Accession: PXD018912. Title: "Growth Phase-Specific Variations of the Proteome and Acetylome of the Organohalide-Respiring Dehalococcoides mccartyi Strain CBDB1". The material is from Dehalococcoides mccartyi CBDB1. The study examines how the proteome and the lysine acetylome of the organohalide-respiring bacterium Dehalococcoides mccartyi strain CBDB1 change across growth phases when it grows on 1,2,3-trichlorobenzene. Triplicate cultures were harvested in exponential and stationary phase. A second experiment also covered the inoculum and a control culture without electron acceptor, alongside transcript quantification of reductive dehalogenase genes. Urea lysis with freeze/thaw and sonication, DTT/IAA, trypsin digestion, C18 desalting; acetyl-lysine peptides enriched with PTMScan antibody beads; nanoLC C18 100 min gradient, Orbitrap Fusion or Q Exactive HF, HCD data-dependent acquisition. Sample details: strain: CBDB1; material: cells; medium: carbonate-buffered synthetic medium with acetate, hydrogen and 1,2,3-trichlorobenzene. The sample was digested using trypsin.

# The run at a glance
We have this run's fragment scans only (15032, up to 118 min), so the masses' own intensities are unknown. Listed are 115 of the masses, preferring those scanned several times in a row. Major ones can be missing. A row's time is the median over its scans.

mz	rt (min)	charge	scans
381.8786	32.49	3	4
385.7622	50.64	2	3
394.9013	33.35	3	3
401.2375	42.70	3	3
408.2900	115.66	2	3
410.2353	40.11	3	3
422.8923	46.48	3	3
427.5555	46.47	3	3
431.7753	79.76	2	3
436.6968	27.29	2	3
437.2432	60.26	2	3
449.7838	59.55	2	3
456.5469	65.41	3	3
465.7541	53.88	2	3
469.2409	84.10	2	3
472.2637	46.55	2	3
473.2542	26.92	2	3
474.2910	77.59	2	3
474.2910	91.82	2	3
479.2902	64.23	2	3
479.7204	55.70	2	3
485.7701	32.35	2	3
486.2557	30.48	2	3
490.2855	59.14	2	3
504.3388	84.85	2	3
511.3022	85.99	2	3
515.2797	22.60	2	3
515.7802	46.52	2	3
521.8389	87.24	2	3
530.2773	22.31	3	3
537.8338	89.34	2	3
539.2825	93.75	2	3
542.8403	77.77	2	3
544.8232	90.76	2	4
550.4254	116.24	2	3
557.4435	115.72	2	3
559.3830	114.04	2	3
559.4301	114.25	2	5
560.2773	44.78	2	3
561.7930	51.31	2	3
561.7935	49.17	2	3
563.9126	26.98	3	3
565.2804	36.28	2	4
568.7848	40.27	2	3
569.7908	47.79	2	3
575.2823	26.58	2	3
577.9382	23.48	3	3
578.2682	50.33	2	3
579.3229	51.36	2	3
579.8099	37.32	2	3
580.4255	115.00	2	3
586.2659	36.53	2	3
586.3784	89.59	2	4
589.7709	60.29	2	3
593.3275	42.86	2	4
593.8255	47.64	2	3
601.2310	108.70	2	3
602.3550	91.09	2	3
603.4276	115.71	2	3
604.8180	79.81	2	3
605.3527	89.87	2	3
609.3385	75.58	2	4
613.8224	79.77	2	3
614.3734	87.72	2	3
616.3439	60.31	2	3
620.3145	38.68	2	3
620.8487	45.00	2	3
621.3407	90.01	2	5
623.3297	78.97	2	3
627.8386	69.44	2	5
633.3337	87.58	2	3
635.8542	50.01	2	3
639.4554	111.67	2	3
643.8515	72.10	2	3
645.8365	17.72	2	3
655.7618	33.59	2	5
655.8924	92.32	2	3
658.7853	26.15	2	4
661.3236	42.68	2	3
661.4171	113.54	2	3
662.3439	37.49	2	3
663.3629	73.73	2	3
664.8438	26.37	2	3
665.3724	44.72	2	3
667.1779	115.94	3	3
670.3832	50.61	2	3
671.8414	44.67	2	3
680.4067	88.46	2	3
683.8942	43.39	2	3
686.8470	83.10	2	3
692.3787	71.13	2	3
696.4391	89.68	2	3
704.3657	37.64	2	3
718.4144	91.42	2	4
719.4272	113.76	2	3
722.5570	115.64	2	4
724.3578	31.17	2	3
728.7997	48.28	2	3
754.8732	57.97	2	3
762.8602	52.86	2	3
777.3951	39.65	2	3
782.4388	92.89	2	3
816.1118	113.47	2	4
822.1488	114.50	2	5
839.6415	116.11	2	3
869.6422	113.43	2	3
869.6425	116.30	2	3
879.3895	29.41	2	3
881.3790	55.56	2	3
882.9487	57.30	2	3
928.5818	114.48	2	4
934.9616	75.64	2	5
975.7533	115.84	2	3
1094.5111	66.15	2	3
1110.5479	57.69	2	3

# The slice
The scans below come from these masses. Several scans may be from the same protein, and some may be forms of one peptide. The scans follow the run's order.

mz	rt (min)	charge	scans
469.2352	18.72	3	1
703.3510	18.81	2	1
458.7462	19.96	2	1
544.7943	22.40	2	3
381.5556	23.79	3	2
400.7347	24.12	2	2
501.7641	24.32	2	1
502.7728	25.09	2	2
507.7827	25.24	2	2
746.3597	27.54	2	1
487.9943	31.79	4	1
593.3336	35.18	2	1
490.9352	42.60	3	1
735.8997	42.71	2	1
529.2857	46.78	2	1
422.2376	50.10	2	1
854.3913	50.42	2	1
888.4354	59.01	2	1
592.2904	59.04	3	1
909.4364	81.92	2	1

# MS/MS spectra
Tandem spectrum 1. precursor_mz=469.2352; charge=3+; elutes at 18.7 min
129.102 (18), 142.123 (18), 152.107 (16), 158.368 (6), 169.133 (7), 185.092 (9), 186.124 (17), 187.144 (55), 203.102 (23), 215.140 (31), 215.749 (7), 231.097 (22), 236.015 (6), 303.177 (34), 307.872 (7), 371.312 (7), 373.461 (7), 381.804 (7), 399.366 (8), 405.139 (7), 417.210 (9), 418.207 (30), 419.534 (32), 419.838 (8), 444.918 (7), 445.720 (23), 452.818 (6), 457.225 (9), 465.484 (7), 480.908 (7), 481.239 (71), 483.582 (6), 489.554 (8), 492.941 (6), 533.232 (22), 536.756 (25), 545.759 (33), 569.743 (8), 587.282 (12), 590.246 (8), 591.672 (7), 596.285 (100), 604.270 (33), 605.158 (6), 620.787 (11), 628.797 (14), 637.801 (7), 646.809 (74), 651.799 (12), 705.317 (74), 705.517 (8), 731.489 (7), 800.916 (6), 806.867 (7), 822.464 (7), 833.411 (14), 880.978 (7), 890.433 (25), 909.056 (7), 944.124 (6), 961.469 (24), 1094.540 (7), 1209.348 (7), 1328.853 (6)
Likeliest peptide: LTTEAGKTADDAGR
Match confidence: 99%
Other possibilities: none in contention
Peak annotations:
303.177  y3
418.207  y4
533.232  y5
604.270  y6
705.317  y7
833.411  y8
417.210  y8++
890.433  y9
445.720  y9++
961.469  y10
481.239  y10++
545.759  y11++
596.285  y12++
646.809  y13++
215.140  b2
536.756  y11-H2O++
587.282  y12-H2O++
637.801  y13-H2O++
187.144  a2
185.092  internal TT-H2O
186.124  internal GK
203.102  internal TT
231.097  internal TE

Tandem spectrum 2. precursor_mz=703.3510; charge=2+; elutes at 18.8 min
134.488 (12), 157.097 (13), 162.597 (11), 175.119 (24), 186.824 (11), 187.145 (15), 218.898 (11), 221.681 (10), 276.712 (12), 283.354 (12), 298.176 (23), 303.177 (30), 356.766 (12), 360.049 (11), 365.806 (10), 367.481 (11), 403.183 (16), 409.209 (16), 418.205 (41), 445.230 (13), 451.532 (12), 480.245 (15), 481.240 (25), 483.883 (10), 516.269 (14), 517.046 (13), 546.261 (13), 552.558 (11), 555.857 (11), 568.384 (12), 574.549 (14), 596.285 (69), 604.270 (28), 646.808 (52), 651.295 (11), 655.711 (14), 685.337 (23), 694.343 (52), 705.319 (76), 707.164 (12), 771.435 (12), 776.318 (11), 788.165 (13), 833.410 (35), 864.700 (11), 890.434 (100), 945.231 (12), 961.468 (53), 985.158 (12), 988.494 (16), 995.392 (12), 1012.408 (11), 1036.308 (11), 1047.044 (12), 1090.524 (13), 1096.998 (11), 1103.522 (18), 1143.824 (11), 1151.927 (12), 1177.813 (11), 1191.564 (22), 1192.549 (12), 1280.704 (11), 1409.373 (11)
Same neutral mass as scan 1, in a different charge state and at about the same time. Shared peaks include that scan's y6, y7, y8, y9, y10, y10++, y12++ and y13++.
Likeliest peptide: LTTEAGKTADDAGR
Match confidence: 99%
Other possibilities: none in contention
Peak annotations:
175.119  y1
303.177  y3
418.205  y4
604.270  y6
705.319  y7
833.410  y8
890.434  y9
961.468  y10
481.240  y10++
1090.524  y11
1191.564  y12
596.285  y12++
646.808  y13++
445.230  b4
516.269  b5
988.494  b10
1103.522  b11
298.176  b3-H2O
187.145  a2
694.343  prec-H2O++
403.183  internal TTEA

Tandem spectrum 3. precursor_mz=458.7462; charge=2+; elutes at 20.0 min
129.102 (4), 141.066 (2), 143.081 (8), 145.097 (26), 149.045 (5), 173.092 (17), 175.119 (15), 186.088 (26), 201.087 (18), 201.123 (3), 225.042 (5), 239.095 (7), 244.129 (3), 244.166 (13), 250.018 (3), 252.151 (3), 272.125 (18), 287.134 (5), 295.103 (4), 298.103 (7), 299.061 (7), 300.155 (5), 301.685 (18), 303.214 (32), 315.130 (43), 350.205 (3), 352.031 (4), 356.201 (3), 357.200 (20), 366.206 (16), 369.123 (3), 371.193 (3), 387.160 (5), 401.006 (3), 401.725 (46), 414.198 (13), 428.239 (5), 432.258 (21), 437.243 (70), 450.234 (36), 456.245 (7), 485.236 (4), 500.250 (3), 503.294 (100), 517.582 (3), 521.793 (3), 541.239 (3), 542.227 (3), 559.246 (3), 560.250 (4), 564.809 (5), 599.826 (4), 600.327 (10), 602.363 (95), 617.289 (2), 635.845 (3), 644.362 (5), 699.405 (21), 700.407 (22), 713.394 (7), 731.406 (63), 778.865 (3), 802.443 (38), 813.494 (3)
Likeliest peptide: (+43.01)-AAEVAEKR
Match confidence: 85%
Other possibilities: something unlisted (prob. 15%)
Peak annotations:
175.119  y1
303.214  y2
432.258  y3
503.294  y4
252.151  y4++
602.363  y5
301.685  y5++
731.406  y6
366.206  y6++
802.443  y7
401.725  y7++
186.088  b2
315.130  b3
414.198  b4
485.236  b5
713.394  y6-H2O
357.200  y6-H2O++
287.134  a3
450.234  prec-NH3++
173.092  internal AE-CO
201.087  internal AE
300.155  internal AEV
371.193  internal AEVA

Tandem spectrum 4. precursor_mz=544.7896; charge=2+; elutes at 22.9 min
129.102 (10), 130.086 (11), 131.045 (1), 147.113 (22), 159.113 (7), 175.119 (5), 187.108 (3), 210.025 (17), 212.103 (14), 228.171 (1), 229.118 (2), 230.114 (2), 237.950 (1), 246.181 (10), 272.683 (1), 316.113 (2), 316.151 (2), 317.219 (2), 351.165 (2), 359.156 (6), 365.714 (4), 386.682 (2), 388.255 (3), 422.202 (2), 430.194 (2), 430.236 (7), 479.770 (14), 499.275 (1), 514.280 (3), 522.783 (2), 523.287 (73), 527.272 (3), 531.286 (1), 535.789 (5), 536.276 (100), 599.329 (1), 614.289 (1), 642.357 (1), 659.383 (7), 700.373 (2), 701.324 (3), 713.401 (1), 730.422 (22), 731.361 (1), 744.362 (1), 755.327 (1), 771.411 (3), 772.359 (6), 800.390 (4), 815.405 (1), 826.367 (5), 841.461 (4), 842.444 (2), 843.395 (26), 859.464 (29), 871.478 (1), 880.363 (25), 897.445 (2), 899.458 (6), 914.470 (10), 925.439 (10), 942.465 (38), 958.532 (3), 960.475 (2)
Likeliest peptide: (+43.01)-SVEADRAAVK
Match confidence: 90%
Other possibilities: none in contention
Peak annotations:
147.113  y1
246.181  y2
317.219  y3
388.255  y4
272.683  y5++
659.383  y6
730.422  y7
365.714  y7++
859.464  y8
430.236  y8++
958.532  y9
479.770  y9++
131.045  b1
230.114  b2
359.156  b3
430.194  b4
701.324  b6
351.165  b6++
772.359  b7
386.682  b7++
843.395  b8
422.202  b8++
942.465  b9
129.102  y1-H2O
130.086  y1-NH3
228.171  y2-H2O
642.357  y6-NH3
713.401  y7-NH3
841.461  y8-H2O
842.444  y8-NH3
212.103  b2-H2O
755.327  b7-NH3
826.367  b8-NH3
925.439  b9-NH3
744.362  a7
815.405  a8
914.470  a9
535.789  prec-H2O++
536.276  prec-NH3++
229.118  internal VE
316.113  internal EAD

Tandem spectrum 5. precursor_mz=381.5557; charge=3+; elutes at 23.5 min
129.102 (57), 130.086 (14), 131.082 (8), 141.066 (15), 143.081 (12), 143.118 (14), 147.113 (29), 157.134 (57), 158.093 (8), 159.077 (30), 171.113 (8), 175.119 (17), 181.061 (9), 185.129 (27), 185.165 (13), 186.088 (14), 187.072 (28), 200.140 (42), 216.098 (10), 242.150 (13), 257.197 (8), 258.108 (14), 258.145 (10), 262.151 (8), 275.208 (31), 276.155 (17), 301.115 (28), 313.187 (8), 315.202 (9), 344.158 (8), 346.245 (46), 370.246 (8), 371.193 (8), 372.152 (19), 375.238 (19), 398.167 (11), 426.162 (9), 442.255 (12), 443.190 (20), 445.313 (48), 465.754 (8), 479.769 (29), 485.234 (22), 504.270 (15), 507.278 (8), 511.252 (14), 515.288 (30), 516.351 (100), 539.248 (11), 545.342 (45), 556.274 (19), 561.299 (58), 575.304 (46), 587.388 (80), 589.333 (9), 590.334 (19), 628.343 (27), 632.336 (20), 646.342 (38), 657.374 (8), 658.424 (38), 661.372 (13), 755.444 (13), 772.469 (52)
Likeliest peptide: LAGENAAAVAKK
Match confidence: 99%
Other possibilities: none in contention
Peak annotations:
147.113  y1
275.208  y2
346.245  y3
445.313  y4
516.351  y5
587.388  y6
658.424  y7
772.469  y8
479.769  y10++
515.288  y11++
185.129  b2
242.150  b3
371.193  b4
485.234  b5
556.274  b6
129.102  y1-H2O
130.086  y1-NH3
257.197  y2-H2O
755.444  y8-NH3
442.255  y9-H2O++
539.248  b6-NH3
157.134  a2
143.081  internal AA
143.118  internal AV-CO
158.093  internal NA-CO
159.077  internal GE-CO
171.113  internal AV
186.088  internal NA
187.072  internal GE
200.140  internal AK
258.108  internal AGE
301.115  internal GEN
313.187  internal AAAV
370.246  internal AVAK
372.152  internal AGEN

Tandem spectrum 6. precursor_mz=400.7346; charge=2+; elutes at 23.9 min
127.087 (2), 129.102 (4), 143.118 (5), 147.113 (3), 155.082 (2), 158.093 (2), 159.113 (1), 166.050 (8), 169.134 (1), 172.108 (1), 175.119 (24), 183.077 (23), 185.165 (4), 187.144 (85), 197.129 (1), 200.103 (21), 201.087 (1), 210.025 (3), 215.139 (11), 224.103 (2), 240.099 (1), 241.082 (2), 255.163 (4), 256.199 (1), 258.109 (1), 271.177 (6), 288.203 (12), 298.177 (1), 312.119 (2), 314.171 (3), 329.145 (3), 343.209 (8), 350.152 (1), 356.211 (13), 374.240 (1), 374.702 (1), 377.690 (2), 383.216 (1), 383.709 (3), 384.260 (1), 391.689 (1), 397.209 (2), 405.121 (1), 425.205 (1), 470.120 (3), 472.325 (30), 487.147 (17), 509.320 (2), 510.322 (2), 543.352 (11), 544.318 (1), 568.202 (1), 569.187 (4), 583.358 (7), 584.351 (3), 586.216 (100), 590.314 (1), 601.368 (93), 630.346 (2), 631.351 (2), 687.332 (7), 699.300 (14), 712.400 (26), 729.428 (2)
Likeliest peptide: AQEAILR
Match confidence: 99%
Other possibilities: none in contention
Peak annotations:
175.119  y1
288.203  y2
472.325  y4
601.368  y5
729.428  y6
200.103  b2
329.145  b3
158.093  y1-NH3
271.177  y2-NH3
384.260  y3-NH3
583.358  y5-H2O
712.400  y6-NH3
356.211  y6-H2O++
183.077  b2-NH3
312.119  b3-NH3
172.108  a2
201.087  internal EA
240.099  internal QE-H2O
258.109  internal QE
314.171  internal EAI

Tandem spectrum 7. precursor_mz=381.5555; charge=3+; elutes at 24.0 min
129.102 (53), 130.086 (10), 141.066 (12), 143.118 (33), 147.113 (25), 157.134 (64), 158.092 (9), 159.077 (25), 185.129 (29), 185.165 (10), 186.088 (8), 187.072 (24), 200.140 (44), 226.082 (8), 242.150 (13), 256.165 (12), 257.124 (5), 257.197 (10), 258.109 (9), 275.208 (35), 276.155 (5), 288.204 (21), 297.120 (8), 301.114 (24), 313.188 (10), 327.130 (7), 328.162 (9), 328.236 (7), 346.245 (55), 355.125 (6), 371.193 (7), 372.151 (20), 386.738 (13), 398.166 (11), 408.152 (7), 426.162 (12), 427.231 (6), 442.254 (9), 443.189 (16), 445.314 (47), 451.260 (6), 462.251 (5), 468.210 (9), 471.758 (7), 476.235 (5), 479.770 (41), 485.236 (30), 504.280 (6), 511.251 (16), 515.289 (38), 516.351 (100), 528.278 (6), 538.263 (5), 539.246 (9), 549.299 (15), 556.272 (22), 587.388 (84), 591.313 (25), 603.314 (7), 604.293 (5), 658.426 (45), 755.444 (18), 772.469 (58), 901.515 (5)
The same precursor as scan 5. Shared peaks include scan 5's y3, y4, y5, y6, y7, y8, y10++ and y11++.
Likeliest peptide: LAGENAAAVAKK
Match confidence: 99%
Other possibilities: none in contention
Peak annotations:
147.113  y1
275.208  y2
346.245  y3
445.314  y4
516.351  y5
587.388  y6
658.426  y7
772.469  y8
386.738  y8++
901.515  y9
451.260  y9++
479.770  y10++
515.289  y11++
185.129  b2
242.150  b3
371.193  b4
485.236  b5
556.272  b6
129.102  y1-H2O
130.086  y1-NH3
257.197  y2-H2O
328.236  y3-H2O
755.444  y8-NH3
442.254  y9-H2O++
468.210  b5-NH3
538.263  b6-H2O
539.246  b6-NH3
157.134  a2
528.278  a6
158.092  internal NA-CO
159.077  internal GE-CO
186.088  internal NA
187.072  internal GE
200.140  internal AK
257.124  internal NAA
258.109  internal AGE
301.114  internal GEN
313.188  internal AAAV
328.162  internal NAAA
372.151  internal AGEN

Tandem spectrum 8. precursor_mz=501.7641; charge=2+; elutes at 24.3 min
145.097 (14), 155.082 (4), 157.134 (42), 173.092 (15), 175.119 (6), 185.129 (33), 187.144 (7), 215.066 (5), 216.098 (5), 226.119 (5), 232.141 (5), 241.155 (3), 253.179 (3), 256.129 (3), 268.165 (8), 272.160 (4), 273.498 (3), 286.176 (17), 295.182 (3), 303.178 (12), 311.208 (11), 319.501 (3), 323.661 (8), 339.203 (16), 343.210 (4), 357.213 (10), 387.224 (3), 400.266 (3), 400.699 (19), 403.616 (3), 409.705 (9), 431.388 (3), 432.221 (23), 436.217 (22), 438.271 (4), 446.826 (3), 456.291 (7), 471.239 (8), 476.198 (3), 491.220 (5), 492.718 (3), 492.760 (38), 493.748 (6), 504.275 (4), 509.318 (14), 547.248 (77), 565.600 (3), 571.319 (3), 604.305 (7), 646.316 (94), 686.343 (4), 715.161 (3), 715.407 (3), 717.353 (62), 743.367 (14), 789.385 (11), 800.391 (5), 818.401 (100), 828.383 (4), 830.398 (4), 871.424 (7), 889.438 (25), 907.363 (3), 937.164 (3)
Likeliest peptide: LATAVDEAGR
Match confidence: 99%
Other possibilities: none in contention
Peak annotations:
175.119  y1
232.141  y2
303.178  y3
432.221  y4
547.248  y5
646.316  y6
323.661  y6++
717.353  y7
818.401  y8
409.705  y8++
889.438  y9
185.129  b2
286.176  b3
357.213  b4
800.391  y8-H2O
400.699  y8-H2O++
871.424  y9-H2O
436.217  y9-H2O++
268.165  b3-H2O
339.203  b4-H2O
438.271  b5-H2O
157.134  a2
492.760  prec-H2O++
145.097  internal AT-CO
155.082  internal AT-H2O
173.092  internal AT
272.160  internal TAV

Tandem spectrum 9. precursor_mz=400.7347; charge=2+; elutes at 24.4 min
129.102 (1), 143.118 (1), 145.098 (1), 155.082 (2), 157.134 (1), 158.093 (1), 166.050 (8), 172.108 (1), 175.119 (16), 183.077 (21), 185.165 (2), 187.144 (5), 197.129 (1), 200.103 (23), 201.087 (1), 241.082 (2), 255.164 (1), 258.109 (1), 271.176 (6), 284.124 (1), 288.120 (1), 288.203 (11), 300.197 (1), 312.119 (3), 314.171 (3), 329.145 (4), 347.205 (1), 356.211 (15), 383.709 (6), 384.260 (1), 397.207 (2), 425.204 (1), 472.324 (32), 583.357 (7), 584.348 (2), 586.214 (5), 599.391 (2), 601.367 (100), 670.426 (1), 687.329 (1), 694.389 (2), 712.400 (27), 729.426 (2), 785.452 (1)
The same precursor as scan 6. The peaks in common include scan 6's b2, b3, y1, y2, y4, y5 and y6.
Likeliest peptide: AQEAILR
Match confidence: 99%
Other possibilities: none in contention
Peak annotations:
175.119  y1
288.203  y2
472.324  y4
601.367  y5
729.426  y6
200.103  b2
329.145  b3
158.093  y1-NH3
271.176  y2-NH3
384.260  y3-NH3
583.357  y5-H2O
712.400  y6-NH3
356.211  y6-H2O++
183.077  b2-NH3
312.119  b3-NH3
172.108  a2
201.087  internal EA
258.109  internal QE
314.171  internal EAI

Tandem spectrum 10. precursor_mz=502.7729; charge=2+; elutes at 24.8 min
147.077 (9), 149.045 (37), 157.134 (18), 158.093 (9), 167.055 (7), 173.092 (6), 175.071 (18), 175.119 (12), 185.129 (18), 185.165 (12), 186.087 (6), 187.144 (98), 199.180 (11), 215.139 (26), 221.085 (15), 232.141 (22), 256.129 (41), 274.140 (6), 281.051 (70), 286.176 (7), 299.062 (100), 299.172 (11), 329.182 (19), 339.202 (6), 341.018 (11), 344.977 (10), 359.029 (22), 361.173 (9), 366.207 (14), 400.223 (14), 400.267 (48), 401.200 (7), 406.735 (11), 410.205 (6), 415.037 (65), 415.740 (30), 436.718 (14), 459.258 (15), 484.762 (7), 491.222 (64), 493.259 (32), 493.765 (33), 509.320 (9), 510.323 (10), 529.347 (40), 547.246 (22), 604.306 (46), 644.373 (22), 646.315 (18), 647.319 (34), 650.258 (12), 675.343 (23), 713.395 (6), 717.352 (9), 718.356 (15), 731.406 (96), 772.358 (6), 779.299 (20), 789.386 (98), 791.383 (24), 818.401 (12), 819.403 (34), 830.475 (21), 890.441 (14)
Likeliest peptide: LATAVDEAGR as its M+2 isotope
Match confidence: 75%
Other possibilities: something unlisted (prob. 25%)
Peak annotations:
175.119  y1
232.141  y2
547.246  y5
646.315  y6
717.352  y7
818.401  y8
185.129  b2
286.176  b3
158.093  y1-NH3
339.202  b4-H2O
157.134  a2
647.319  y6 isotope
718.356  y7 isotope
819.403  y8 isotope

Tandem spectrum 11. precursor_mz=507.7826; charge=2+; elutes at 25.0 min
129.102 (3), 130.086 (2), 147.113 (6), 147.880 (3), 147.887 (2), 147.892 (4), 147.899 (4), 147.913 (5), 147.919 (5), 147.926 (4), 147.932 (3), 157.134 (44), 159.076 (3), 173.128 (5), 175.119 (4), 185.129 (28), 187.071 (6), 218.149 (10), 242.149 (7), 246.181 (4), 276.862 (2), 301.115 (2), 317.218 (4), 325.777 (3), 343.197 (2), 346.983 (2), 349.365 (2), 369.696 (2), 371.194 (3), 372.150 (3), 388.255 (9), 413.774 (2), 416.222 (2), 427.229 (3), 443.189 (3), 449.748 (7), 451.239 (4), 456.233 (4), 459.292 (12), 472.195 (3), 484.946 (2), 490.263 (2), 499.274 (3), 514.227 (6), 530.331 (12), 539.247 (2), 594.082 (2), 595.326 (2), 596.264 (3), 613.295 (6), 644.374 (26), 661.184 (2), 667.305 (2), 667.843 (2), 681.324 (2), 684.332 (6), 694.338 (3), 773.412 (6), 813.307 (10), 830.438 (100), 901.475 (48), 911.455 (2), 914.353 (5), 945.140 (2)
Against scan 7, this peptide measures about 128.09 Da lighter. Recurring here: that scan's b2, b3, b4 and y1. Moved by the same mass: scan 7's y3 to 218.149 (y2 here), y4 to 317.218 (y3 here), y5 to 388.255 (y4 here), y6 to 459.292 (y5 here), y7 to 530.331 (y6 here).
Likeliest peptide: LAGENAAAVAK
Match confidence: 99%
Other possibilities: none in contention
Peak annotations:
147.113  y1
218.149  y2
317.218  y3
388.255  y4
459.292  y5
530.331  y6
644.374  y7
773.412  y8
830.438  y9
901.475  y10
451.239  y10++
185.129  b2
242.149  b3
371.194  b4
129.102  y1-H2O
130.086  y1-NH3
539.247  b6-NH3
681.324  b8-NH3
157.134  a2
343.197  a4
499.274  prec-NH3++
159.076  internal GE-CO
187.071  internal GE
301.115  internal GEN
372.150  internal AGEN

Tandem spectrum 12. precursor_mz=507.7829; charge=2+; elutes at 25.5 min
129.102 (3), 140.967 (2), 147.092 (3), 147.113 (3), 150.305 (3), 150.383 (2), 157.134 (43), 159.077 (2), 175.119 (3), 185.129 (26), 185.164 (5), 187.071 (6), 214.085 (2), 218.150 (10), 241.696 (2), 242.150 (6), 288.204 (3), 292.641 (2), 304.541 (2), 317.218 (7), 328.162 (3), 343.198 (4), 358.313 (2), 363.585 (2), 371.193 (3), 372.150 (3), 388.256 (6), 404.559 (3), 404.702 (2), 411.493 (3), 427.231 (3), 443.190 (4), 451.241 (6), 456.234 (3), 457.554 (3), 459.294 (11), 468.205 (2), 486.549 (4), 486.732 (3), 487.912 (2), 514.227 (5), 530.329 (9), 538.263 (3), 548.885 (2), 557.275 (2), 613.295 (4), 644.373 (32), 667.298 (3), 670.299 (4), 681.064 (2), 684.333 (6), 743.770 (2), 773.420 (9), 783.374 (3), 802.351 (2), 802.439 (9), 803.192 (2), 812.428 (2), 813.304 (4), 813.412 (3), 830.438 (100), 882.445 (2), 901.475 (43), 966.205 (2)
The same precursor as scan 11. The peaks in common include that scan's y4, y5, y6, y7, y8, y9, y10 and y10++.
Likeliest peptide: LAGENAAAVAK
Match confidence: 99%
Other possibilities: none in contention
Peak annotations:
147.113  y1
218.150  y2
317.218  y3
388.256  y4
459.294  y5
530.329  y6
644.373  y7
773.420  y8
830.438  y9
901.475  y10
451.241  y10++
185.129  b2
242.150  b3
371.193  b4
129.102  y1-H2O
812.428  y9-H2O
813.412  y9-NH3
468.205  b5-NH3
538.263  b6-H2O
157.134  a2
343.198  a4
159.077  internal GE-CO
187.071  internal GE
328.162  internal NAAA
372.150  internal AGEN

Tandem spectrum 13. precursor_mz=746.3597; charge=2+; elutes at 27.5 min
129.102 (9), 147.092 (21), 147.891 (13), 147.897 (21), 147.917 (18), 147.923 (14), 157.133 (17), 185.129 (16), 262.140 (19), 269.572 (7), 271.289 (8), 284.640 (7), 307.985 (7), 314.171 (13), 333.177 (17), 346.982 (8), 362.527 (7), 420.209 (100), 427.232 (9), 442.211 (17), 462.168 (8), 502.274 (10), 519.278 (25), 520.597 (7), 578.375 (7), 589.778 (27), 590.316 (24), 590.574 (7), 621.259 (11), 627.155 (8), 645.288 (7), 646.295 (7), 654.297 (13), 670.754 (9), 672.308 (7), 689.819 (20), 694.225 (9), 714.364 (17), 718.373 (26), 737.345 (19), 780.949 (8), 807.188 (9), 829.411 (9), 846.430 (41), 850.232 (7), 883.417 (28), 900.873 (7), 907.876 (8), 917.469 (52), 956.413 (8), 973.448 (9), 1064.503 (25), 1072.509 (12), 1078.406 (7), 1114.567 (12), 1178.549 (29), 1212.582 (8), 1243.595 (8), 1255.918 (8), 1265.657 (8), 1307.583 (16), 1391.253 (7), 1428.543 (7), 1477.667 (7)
Likeliest peptide: IAENM(+15.99)AQQAVSADK
Match confidence: 99%
Other possibilities: none in contention
Peak annotations:
262.140  y2
333.177  y3
420.209  y4
519.278  y5
590.316  y6
718.373  y7
846.430  y8
917.469  y9
1064.503  y10
1178.549  y11
589.778  y11++
1307.583  y12
654.297  y12++
689.819  y13++
185.129  b2
314.171  b3
973.448  b9
1072.509  b10
129.102  y1-H2O
829.411  y8-NH3
1243.595  y12-CH4SO
645.288  y12-H2O++
956.413  b9-NH3
1212.582  b12-H2O
157.133  a2
714.364  prec-CH4SO++
737.345  prec-H2O++
427.232  internal QQAV
462.168  internal AENM(+15.99)

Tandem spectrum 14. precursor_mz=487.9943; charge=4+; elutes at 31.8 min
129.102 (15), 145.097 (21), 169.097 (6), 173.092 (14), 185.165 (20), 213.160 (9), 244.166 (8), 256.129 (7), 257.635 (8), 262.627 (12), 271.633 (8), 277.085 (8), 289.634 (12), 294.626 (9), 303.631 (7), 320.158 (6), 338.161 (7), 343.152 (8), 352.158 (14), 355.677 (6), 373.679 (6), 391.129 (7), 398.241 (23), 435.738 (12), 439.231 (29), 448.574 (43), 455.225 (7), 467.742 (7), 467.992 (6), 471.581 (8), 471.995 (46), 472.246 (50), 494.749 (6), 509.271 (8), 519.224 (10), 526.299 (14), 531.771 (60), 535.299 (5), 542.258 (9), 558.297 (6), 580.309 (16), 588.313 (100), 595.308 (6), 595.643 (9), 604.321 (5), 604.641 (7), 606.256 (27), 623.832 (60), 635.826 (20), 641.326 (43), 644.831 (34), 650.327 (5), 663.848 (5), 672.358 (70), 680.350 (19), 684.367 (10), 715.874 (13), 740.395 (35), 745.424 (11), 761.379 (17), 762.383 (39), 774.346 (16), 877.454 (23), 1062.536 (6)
Likeliest peptide: M(+15.99)ENKSPALGQHVDQPGPK
Match confidence: 99%
Other possibilities: none in contention
Peak annotations:
244.166  y2
398.241  y4
526.299  y5
641.326  y6
740.395  y7
877.454  y8
439.231  y8++
1062.536  y10
531.771  y10++
588.313  y11++
623.832  y12++
672.358  y13++
448.574  y13+++
715.874  y14++
558.297  y16+++
277.085  b2
391.129  b3
519.224  b4
606.256  b5
303.631  b5++
352.158  b6++
774.346  b7
129.102  y1-H2O
509.271  y5-NH3
494.749  y9-NH3++
663.848  y13-NH3++
455.225  b4-CH4SO
542.258  b5-CH4SO
294.626  b5-H2O++
343.152  b6-H2O++
471.995  prec-CH4SO++++
650.327  prec+++
169.097  internal PA
256.129  internal SPA
604.321  internal PALGQH
472.246  prec-CH4SO++++ isotope

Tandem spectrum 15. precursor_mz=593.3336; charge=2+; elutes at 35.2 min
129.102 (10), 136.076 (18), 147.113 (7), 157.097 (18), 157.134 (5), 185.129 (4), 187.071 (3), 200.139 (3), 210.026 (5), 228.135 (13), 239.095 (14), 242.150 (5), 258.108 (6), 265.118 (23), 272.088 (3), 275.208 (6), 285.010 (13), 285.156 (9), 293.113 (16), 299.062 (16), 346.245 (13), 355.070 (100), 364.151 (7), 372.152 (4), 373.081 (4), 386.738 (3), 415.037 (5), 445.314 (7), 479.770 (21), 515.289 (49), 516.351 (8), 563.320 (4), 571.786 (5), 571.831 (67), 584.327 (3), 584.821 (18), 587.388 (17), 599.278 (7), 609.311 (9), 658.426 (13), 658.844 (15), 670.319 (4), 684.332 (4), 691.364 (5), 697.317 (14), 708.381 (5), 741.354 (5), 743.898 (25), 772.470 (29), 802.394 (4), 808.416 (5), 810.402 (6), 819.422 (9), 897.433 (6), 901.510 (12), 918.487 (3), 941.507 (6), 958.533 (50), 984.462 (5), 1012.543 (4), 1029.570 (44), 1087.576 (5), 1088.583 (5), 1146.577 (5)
Relative to scan 5, the neutral mass is about 43.01 Da heavier. The peaks in common include scan 5's y3, y4, y5, y6, y7, y8, y10++ and y11++. Moved by the same mass: that scan's b2 to 228.135, b3 to 285.156, b6 to 599.278.
Likeliest peptide: (+43.01)-LAGENAAAVAKK
Match confidence: 80%
Other possibilities: something unlisted (prob. 20%)
Peak annotations:
147.113  y1
275.208  y2
346.245  y3
445.314  y4
516.351  y5
587.388  y6
658.426  y7
772.470  y8
386.738  y8++
901.510  y9
958.533  y10
479.770  y10++
1029.570  y11
515.289  y11++
157.097  b1
228.135  b2
285.156  b3
599.278  b6
670.319  b7
741.354  b8
941.507  y10-NH3
1012.543  y11-NH3
129.102  a1
200.139  a2
584.327  prec-H2O++
584.821  prec-NH3++
187.071  internal GE
242.150  internal AAV
258.108  internal AGE
372.152  internal AGEN

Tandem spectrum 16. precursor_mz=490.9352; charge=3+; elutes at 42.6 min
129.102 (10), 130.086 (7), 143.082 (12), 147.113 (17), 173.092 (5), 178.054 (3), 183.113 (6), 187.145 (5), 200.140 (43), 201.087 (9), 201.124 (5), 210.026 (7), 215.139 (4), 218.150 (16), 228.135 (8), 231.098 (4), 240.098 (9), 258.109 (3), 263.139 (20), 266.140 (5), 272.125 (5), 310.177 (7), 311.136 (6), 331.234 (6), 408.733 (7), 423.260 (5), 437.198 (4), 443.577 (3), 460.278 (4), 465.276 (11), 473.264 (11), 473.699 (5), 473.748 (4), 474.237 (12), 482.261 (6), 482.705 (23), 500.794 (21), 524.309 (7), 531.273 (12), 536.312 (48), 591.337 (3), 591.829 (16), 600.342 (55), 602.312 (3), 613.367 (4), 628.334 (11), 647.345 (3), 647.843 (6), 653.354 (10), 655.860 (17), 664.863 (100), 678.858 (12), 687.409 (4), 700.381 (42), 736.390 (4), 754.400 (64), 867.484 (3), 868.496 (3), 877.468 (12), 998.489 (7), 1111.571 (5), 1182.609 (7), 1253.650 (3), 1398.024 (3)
Likeliest peptide: AAEQAAIRAEEIAK
Match confidence: 99%
Other possibilities: none in contention
Peak annotations:
147.113  y1
218.150  y2
331.234  y3
460.278  y4
408.733  y7++
465.276  y8++
500.794  y9++
536.312  y10++
600.342  y11++
664.863  y12++
443.577  y12+++
700.381  y13++
143.082  b2
272.125  b3
1253.650  b12
129.102  y1-H2O
130.086  y1-NH3
200.140  y2-H2O
201.124  y2-NH3
591.337  y11-H2O++
591.829  y11-NH3++
655.860  y12-H2O++
173.092  internal AE-CO
201.087  internal AE
240.098  internal EQ-H2O
258.109  internal EQ
Further peaks fit a co-eluting peptide: NLTETLYK (2+), giving b2 228.135, y2 310.177, y3 423.260, y4 524.309, y5 653.354, y6 754.400, y7 867.484

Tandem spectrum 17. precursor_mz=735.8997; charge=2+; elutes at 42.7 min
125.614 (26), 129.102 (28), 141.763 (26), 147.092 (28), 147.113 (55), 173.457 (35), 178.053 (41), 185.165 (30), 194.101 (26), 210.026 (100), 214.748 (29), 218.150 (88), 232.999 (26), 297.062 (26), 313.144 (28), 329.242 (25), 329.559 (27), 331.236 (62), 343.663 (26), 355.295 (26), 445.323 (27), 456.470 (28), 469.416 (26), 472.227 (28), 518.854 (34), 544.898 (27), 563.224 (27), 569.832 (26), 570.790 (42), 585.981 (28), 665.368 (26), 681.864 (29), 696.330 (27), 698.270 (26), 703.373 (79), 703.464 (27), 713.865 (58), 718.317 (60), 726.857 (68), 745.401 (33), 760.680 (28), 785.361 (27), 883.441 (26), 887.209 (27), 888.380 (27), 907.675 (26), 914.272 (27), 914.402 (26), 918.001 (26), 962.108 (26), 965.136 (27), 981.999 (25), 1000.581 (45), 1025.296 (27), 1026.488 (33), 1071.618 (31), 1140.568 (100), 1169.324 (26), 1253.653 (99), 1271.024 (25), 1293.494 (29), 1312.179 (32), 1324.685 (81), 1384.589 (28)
Same neutral mass as scan 16, in a different charge state and at about the same time. Recurring here: scan 16's b12, y1, y2 and y3.
Likeliest peptide: AAEQAAIRAEEIAK
Match confidence: 90%
Other possibilities: none in contention
Peak annotations:
147.113  y1
218.150  y2
331.236  y3
1000.581  y9
1071.618  y10
1140.568  b11
570.790  b11++
1253.653  b12
1324.685  b13
129.102  y1-H2O

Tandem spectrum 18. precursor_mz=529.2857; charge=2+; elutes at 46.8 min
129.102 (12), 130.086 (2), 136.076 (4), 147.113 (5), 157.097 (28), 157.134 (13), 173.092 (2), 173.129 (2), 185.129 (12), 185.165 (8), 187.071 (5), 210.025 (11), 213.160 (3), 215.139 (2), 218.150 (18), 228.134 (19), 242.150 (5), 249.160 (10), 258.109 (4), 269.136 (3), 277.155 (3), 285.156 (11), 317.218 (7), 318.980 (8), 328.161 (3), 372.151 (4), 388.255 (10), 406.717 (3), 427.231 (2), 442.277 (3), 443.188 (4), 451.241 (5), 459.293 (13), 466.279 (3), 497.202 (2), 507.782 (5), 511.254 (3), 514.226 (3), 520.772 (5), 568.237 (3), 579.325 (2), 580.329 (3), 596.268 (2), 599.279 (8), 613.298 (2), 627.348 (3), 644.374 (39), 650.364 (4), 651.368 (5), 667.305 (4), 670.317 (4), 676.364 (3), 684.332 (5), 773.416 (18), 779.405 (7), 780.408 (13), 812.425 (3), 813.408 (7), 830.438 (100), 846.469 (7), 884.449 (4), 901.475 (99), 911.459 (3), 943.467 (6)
Relative to scan 12, this peptide measures about 43.01 Da heavier. Shared peaks include scan 12's y3, y4, y5, y7, y8, y9, y10 and y10++. Moved by the same mass: scan 12's b2 to 228.134, b3 to 285.156.
Likeliest peptide: (+43.01)-LAGENAAAVAK
Match confidence: 75%
Other possibilities: something unlisted (prob. 25%)
Peak annotations:
147.113  y1
218.150  y2
317.218  y3
388.255  y4
459.293  y5
644.374  y7
773.416  y8
830.438  y9
901.475  y10
451.241  y10++
157.097  b1
228.134  b2
285.156  b3
599.279  b6
670.317  b7
911.459  b10
130.086  y1-NH3
627.348  y7-NH3
812.425  y9-H2O
813.408  y9-NH3
406.717  y9-H2O++
884.449  y10-NH3
129.102  a1
520.772  prec-NH3++
187.071  internal GE
242.150  internal AAV
258.109  internal AGE
328.161  internal NAAA
372.151  internal AGEN

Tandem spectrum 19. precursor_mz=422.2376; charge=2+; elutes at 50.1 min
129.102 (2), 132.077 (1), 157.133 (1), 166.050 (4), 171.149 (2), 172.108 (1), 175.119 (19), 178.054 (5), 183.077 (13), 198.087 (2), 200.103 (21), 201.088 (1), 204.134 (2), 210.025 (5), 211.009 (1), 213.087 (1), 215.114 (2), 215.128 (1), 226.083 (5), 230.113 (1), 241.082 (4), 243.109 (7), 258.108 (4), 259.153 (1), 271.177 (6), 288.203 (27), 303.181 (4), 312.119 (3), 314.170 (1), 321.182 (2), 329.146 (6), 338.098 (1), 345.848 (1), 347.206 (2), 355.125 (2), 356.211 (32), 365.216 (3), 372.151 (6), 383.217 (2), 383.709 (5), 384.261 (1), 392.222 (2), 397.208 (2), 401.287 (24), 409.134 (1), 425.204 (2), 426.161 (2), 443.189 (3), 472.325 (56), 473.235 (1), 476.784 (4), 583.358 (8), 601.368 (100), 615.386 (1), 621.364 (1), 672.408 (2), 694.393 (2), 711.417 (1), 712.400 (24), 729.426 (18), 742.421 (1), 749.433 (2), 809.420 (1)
Compared with scan 9, the neutral mass is about 43.01 Da heavier. Shared peaks include scan 9's y1, y2, y4, y5 and y6. Shifted by that mass: that scan's b2 to 243.109, b3 to 372.151.
Likeliest peptide: (+43.01)-AQEAILR
Match confidence: 85%
Other possibilities: something unlisted (prob. 15%)
Peak annotations:
175.119  y1
288.203  y2
401.287  y3
472.325  y4
601.368  y5
729.426  y6
365.216  y6++
243.109  b2
372.151  b3
443.189  b4
271.177  y2-NH3
384.261  y3-NH3
583.358  y5-H2O
711.417  y6-H2O
712.400  y6-NH3
356.211  y6-H2O++
226.083  b2-NH3
355.125  b3-NH3
426.161  b4-NH3
215.114  a2
183.077  internal EA-H2O
201.088  internal EA
230.113  internal QE-CO
258.108  internal QE
314.170  internal EAI
329.146  internal QEA

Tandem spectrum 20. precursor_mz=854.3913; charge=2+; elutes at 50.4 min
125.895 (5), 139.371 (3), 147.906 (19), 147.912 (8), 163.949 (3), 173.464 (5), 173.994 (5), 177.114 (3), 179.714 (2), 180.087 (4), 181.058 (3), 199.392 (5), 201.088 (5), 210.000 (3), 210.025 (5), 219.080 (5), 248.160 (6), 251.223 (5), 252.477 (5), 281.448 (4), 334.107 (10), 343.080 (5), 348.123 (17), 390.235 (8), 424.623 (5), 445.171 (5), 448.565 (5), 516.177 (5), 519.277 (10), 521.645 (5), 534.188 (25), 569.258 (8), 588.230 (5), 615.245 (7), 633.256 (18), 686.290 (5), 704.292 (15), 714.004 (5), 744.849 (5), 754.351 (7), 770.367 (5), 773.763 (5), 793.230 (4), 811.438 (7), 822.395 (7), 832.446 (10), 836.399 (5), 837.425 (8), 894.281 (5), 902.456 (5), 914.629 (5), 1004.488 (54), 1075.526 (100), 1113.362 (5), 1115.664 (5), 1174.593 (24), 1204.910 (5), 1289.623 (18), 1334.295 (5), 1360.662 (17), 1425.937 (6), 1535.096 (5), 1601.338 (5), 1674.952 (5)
Likeliest peptide: AEM(+15.99)ADVAGDEAIEAATK
Match confidence: 99%
Other possibilities: none in contention
Peak annotations:
248.160  y2
390.235  y4
519.277  y5
832.446  y8
1004.488  y10
1075.526  y11
1174.593  y12
1289.623  y13
1360.662  y14
754.351  y15++
201.088  b2
348.123  b3
534.188  b5
633.256  b6
704.292  b7
516.177  b5-H2O
569.258  b6-CH4SO
615.245  b6-H2O
822.395  prec-CH4SO++
219.080  internal M(+15.99)A
334.107  internal M(+15.99)AD

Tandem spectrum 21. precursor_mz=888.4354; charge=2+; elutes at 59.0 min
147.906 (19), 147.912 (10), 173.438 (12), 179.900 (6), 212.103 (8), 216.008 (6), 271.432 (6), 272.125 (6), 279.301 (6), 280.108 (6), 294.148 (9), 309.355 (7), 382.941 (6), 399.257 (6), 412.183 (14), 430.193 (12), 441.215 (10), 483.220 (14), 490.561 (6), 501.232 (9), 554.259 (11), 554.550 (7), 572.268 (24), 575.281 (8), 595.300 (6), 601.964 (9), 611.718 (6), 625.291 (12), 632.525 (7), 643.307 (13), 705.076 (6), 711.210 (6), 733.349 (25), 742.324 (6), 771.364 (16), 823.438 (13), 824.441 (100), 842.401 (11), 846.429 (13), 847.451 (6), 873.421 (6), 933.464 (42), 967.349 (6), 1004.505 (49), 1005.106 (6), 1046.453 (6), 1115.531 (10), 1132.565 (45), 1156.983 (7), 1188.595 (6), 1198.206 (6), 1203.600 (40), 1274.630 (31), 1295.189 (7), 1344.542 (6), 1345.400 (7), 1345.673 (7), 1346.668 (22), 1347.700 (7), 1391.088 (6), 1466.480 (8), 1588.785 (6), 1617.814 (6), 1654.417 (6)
Likeliest peptide: ASAAEAAAQASLSAEEAAR as its M+1 isotope
Match confidence: 99%
Other possibilities: none in contention
Peak annotations:
575.281  y5
733.349  y7
846.429  y8
933.464  y9
1004.505  y10
1132.565  y11
1203.600  y12
1274.630  y13
1345.673  y14
430.193  b5
501.232  b6
572.268  b7
643.307  b8
771.364  b9
842.401  b10
1115.531  y11-NH3
212.103  b3-H2O
412.183  b5-H2O
483.220  b6-H2O
554.259  b7-H2O
625.291  b8-H2O
272.125  internal AAE
1346.668  y14 isotope

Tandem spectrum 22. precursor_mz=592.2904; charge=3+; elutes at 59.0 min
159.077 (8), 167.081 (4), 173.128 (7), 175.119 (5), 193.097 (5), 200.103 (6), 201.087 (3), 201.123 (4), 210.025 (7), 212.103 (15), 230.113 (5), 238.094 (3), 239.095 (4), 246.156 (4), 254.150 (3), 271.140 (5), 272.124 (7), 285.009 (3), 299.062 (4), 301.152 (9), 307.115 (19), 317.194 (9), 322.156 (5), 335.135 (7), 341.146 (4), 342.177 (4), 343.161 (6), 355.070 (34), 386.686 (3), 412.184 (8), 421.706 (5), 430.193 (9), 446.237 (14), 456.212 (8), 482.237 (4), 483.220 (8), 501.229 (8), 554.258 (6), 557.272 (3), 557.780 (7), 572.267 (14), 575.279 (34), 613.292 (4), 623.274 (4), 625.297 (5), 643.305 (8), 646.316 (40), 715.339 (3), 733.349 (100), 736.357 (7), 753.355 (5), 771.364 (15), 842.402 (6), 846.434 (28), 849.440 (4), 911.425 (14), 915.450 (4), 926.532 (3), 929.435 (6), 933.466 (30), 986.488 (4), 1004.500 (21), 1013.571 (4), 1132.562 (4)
Likeliest peptide: ASAAEAAAQASLSAEEAAR
Match confidence: 99%
Other possibilities: none in contention
Peak annotations:
175.119  y1
246.156  y2
317.194  y3
446.237  y4
575.279  y5
646.316  y6
733.349  y7
846.434  y8
933.466  y9
1004.500  y10
1132.562  y11
159.077  b2
230.113  b3
301.152  b4
430.193  b5
501.229  b6
572.267  b7
643.305  b8
771.364  b9
842.402  b10
929.435  b11
557.272  y5-H2O
715.339  y7-H2O
915.450  y9-H2O
986.488  y10-H2O
557.780  y11-H2O++
212.103  b3-H2O
412.184  b5-H2O
483.220  b6-H2O
554.258  b7-H2O
625.297  b8-H2O
753.355  b9-H2O
911.425  b11-H2O
173.128  internal SL-CO
200.103  internal AQ
201.087  internal AE
201.123  internal SL
271.140  internal AAQ
272.124  internal AAE
342.177  internal AAAQ
343.161  internal AAEA

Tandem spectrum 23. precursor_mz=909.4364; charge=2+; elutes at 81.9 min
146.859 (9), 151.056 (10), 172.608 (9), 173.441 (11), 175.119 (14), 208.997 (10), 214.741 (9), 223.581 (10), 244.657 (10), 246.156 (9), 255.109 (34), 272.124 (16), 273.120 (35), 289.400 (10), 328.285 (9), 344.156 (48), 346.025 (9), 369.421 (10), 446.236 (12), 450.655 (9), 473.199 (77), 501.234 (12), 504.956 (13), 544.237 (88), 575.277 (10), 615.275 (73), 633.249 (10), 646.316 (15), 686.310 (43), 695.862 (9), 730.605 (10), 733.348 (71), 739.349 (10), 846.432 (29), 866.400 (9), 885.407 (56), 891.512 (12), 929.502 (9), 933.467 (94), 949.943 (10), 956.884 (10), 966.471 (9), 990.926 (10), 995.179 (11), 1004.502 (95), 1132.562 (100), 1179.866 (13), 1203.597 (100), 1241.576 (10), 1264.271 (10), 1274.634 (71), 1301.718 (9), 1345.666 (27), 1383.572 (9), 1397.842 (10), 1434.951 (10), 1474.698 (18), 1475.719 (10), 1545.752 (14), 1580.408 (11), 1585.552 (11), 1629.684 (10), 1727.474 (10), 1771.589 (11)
Compared with scan 22, the neutral mass is about 43.01 Da heavier. Recurring here: that scan's y4, y5, y6, y7, y8, y9, y10 and y11. Moved by the same mass: that scan's b3 to 273.120, b4 to 344.156, b5 to 473.199, b6 to 544.237, b7 to 615.275.
Likeliest peptide: (+43.01)-ASAAEAAAQASLSAEEAAR
Match confidence: 90%
Other possibilities: none in contention
Peak annotations:
175.119  y1
246.156  y2
446.236  y4
575.277  y5
646.316  y6
733.348  y7
846.432  y8
933.467  y9
1004.502  y10
1132.562  y11
1203.597  y12
1274.634  y13
1345.666  y14
1545.752  y16
273.120  b3
344.156  b4
473.199  b5
544.237  b6
615.275  b7
686.310  b8
885.407  b10
255.109  b3-H2O
272.124  internal AAE

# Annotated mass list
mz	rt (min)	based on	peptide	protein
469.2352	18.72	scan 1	LTTEAGKTADDAGR	cbdbA728
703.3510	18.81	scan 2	LTTEAGKTADDAGR	cbdbA728
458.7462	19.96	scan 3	(+43.01)-AAEVAEKR	cbdbA728
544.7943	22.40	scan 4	(+43.01)-SVEADRAAVK	cbdbA728
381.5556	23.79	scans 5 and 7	LAGENAAAVAKK	cbdbA728
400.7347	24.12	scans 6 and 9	AQEAILR	cbdbA728
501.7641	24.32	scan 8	LATAVDEAGR	cbdbA728
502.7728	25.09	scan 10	LATAVDEAGR as its M+2 isotope (uncertain)	cbdbA728, if the peptide is right
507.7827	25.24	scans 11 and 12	LAGENAAAVAK	cbdbA728
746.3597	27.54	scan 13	IAENM(+15.99)AQQAVSADK	cbdbA728
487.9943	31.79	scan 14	M(+15.99)ENKSPALGQHVDQPGPK	cbdbA728
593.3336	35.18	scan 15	(+43.01)-LAGENAAAVAKK (uncertain)	cbdbA728, if the peptide is right
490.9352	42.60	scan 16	AAEQAAIRAEEIAK	cbdbA728
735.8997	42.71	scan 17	AAEQAAIRAEEIAK	cbdbA728
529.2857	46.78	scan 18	(+43.01)-LAGENAAAVAK (uncertain)	cbdbA728, if the peptide is right
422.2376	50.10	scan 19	(+43.01)-AQEAILR	cbdbA728
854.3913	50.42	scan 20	AEM(+15.99)ADVAGDEAIEAATK	cbdbA728
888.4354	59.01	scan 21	ASAAEAAAQASLSAEEAAR as its M+1 isotope	cbdbA728
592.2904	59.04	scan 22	ASAAEAAAQASLSAEEAAR	cbdbA728
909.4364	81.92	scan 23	(+43.01)-ASAAEAAAQASLSAEEAAR	cbdbA728

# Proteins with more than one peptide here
- Scans 1, 2, 3, 4, 5, 6, 7, 8, 9, 11, 12, 13, 14, 16, 17, 19, 20, 21, 22 and 23: 12 peptides of Methyl-accepting transducer domain-containing protein (cbdbA728, A0A916P4J0). These scans cover residues 1-18, 62-69, 75-86, 102-118, 136-154, 198-211, 249-262, 282-298, 303-312 and 324-337 of its 468 residues. Scans 10, 15 and 18 may belong here too.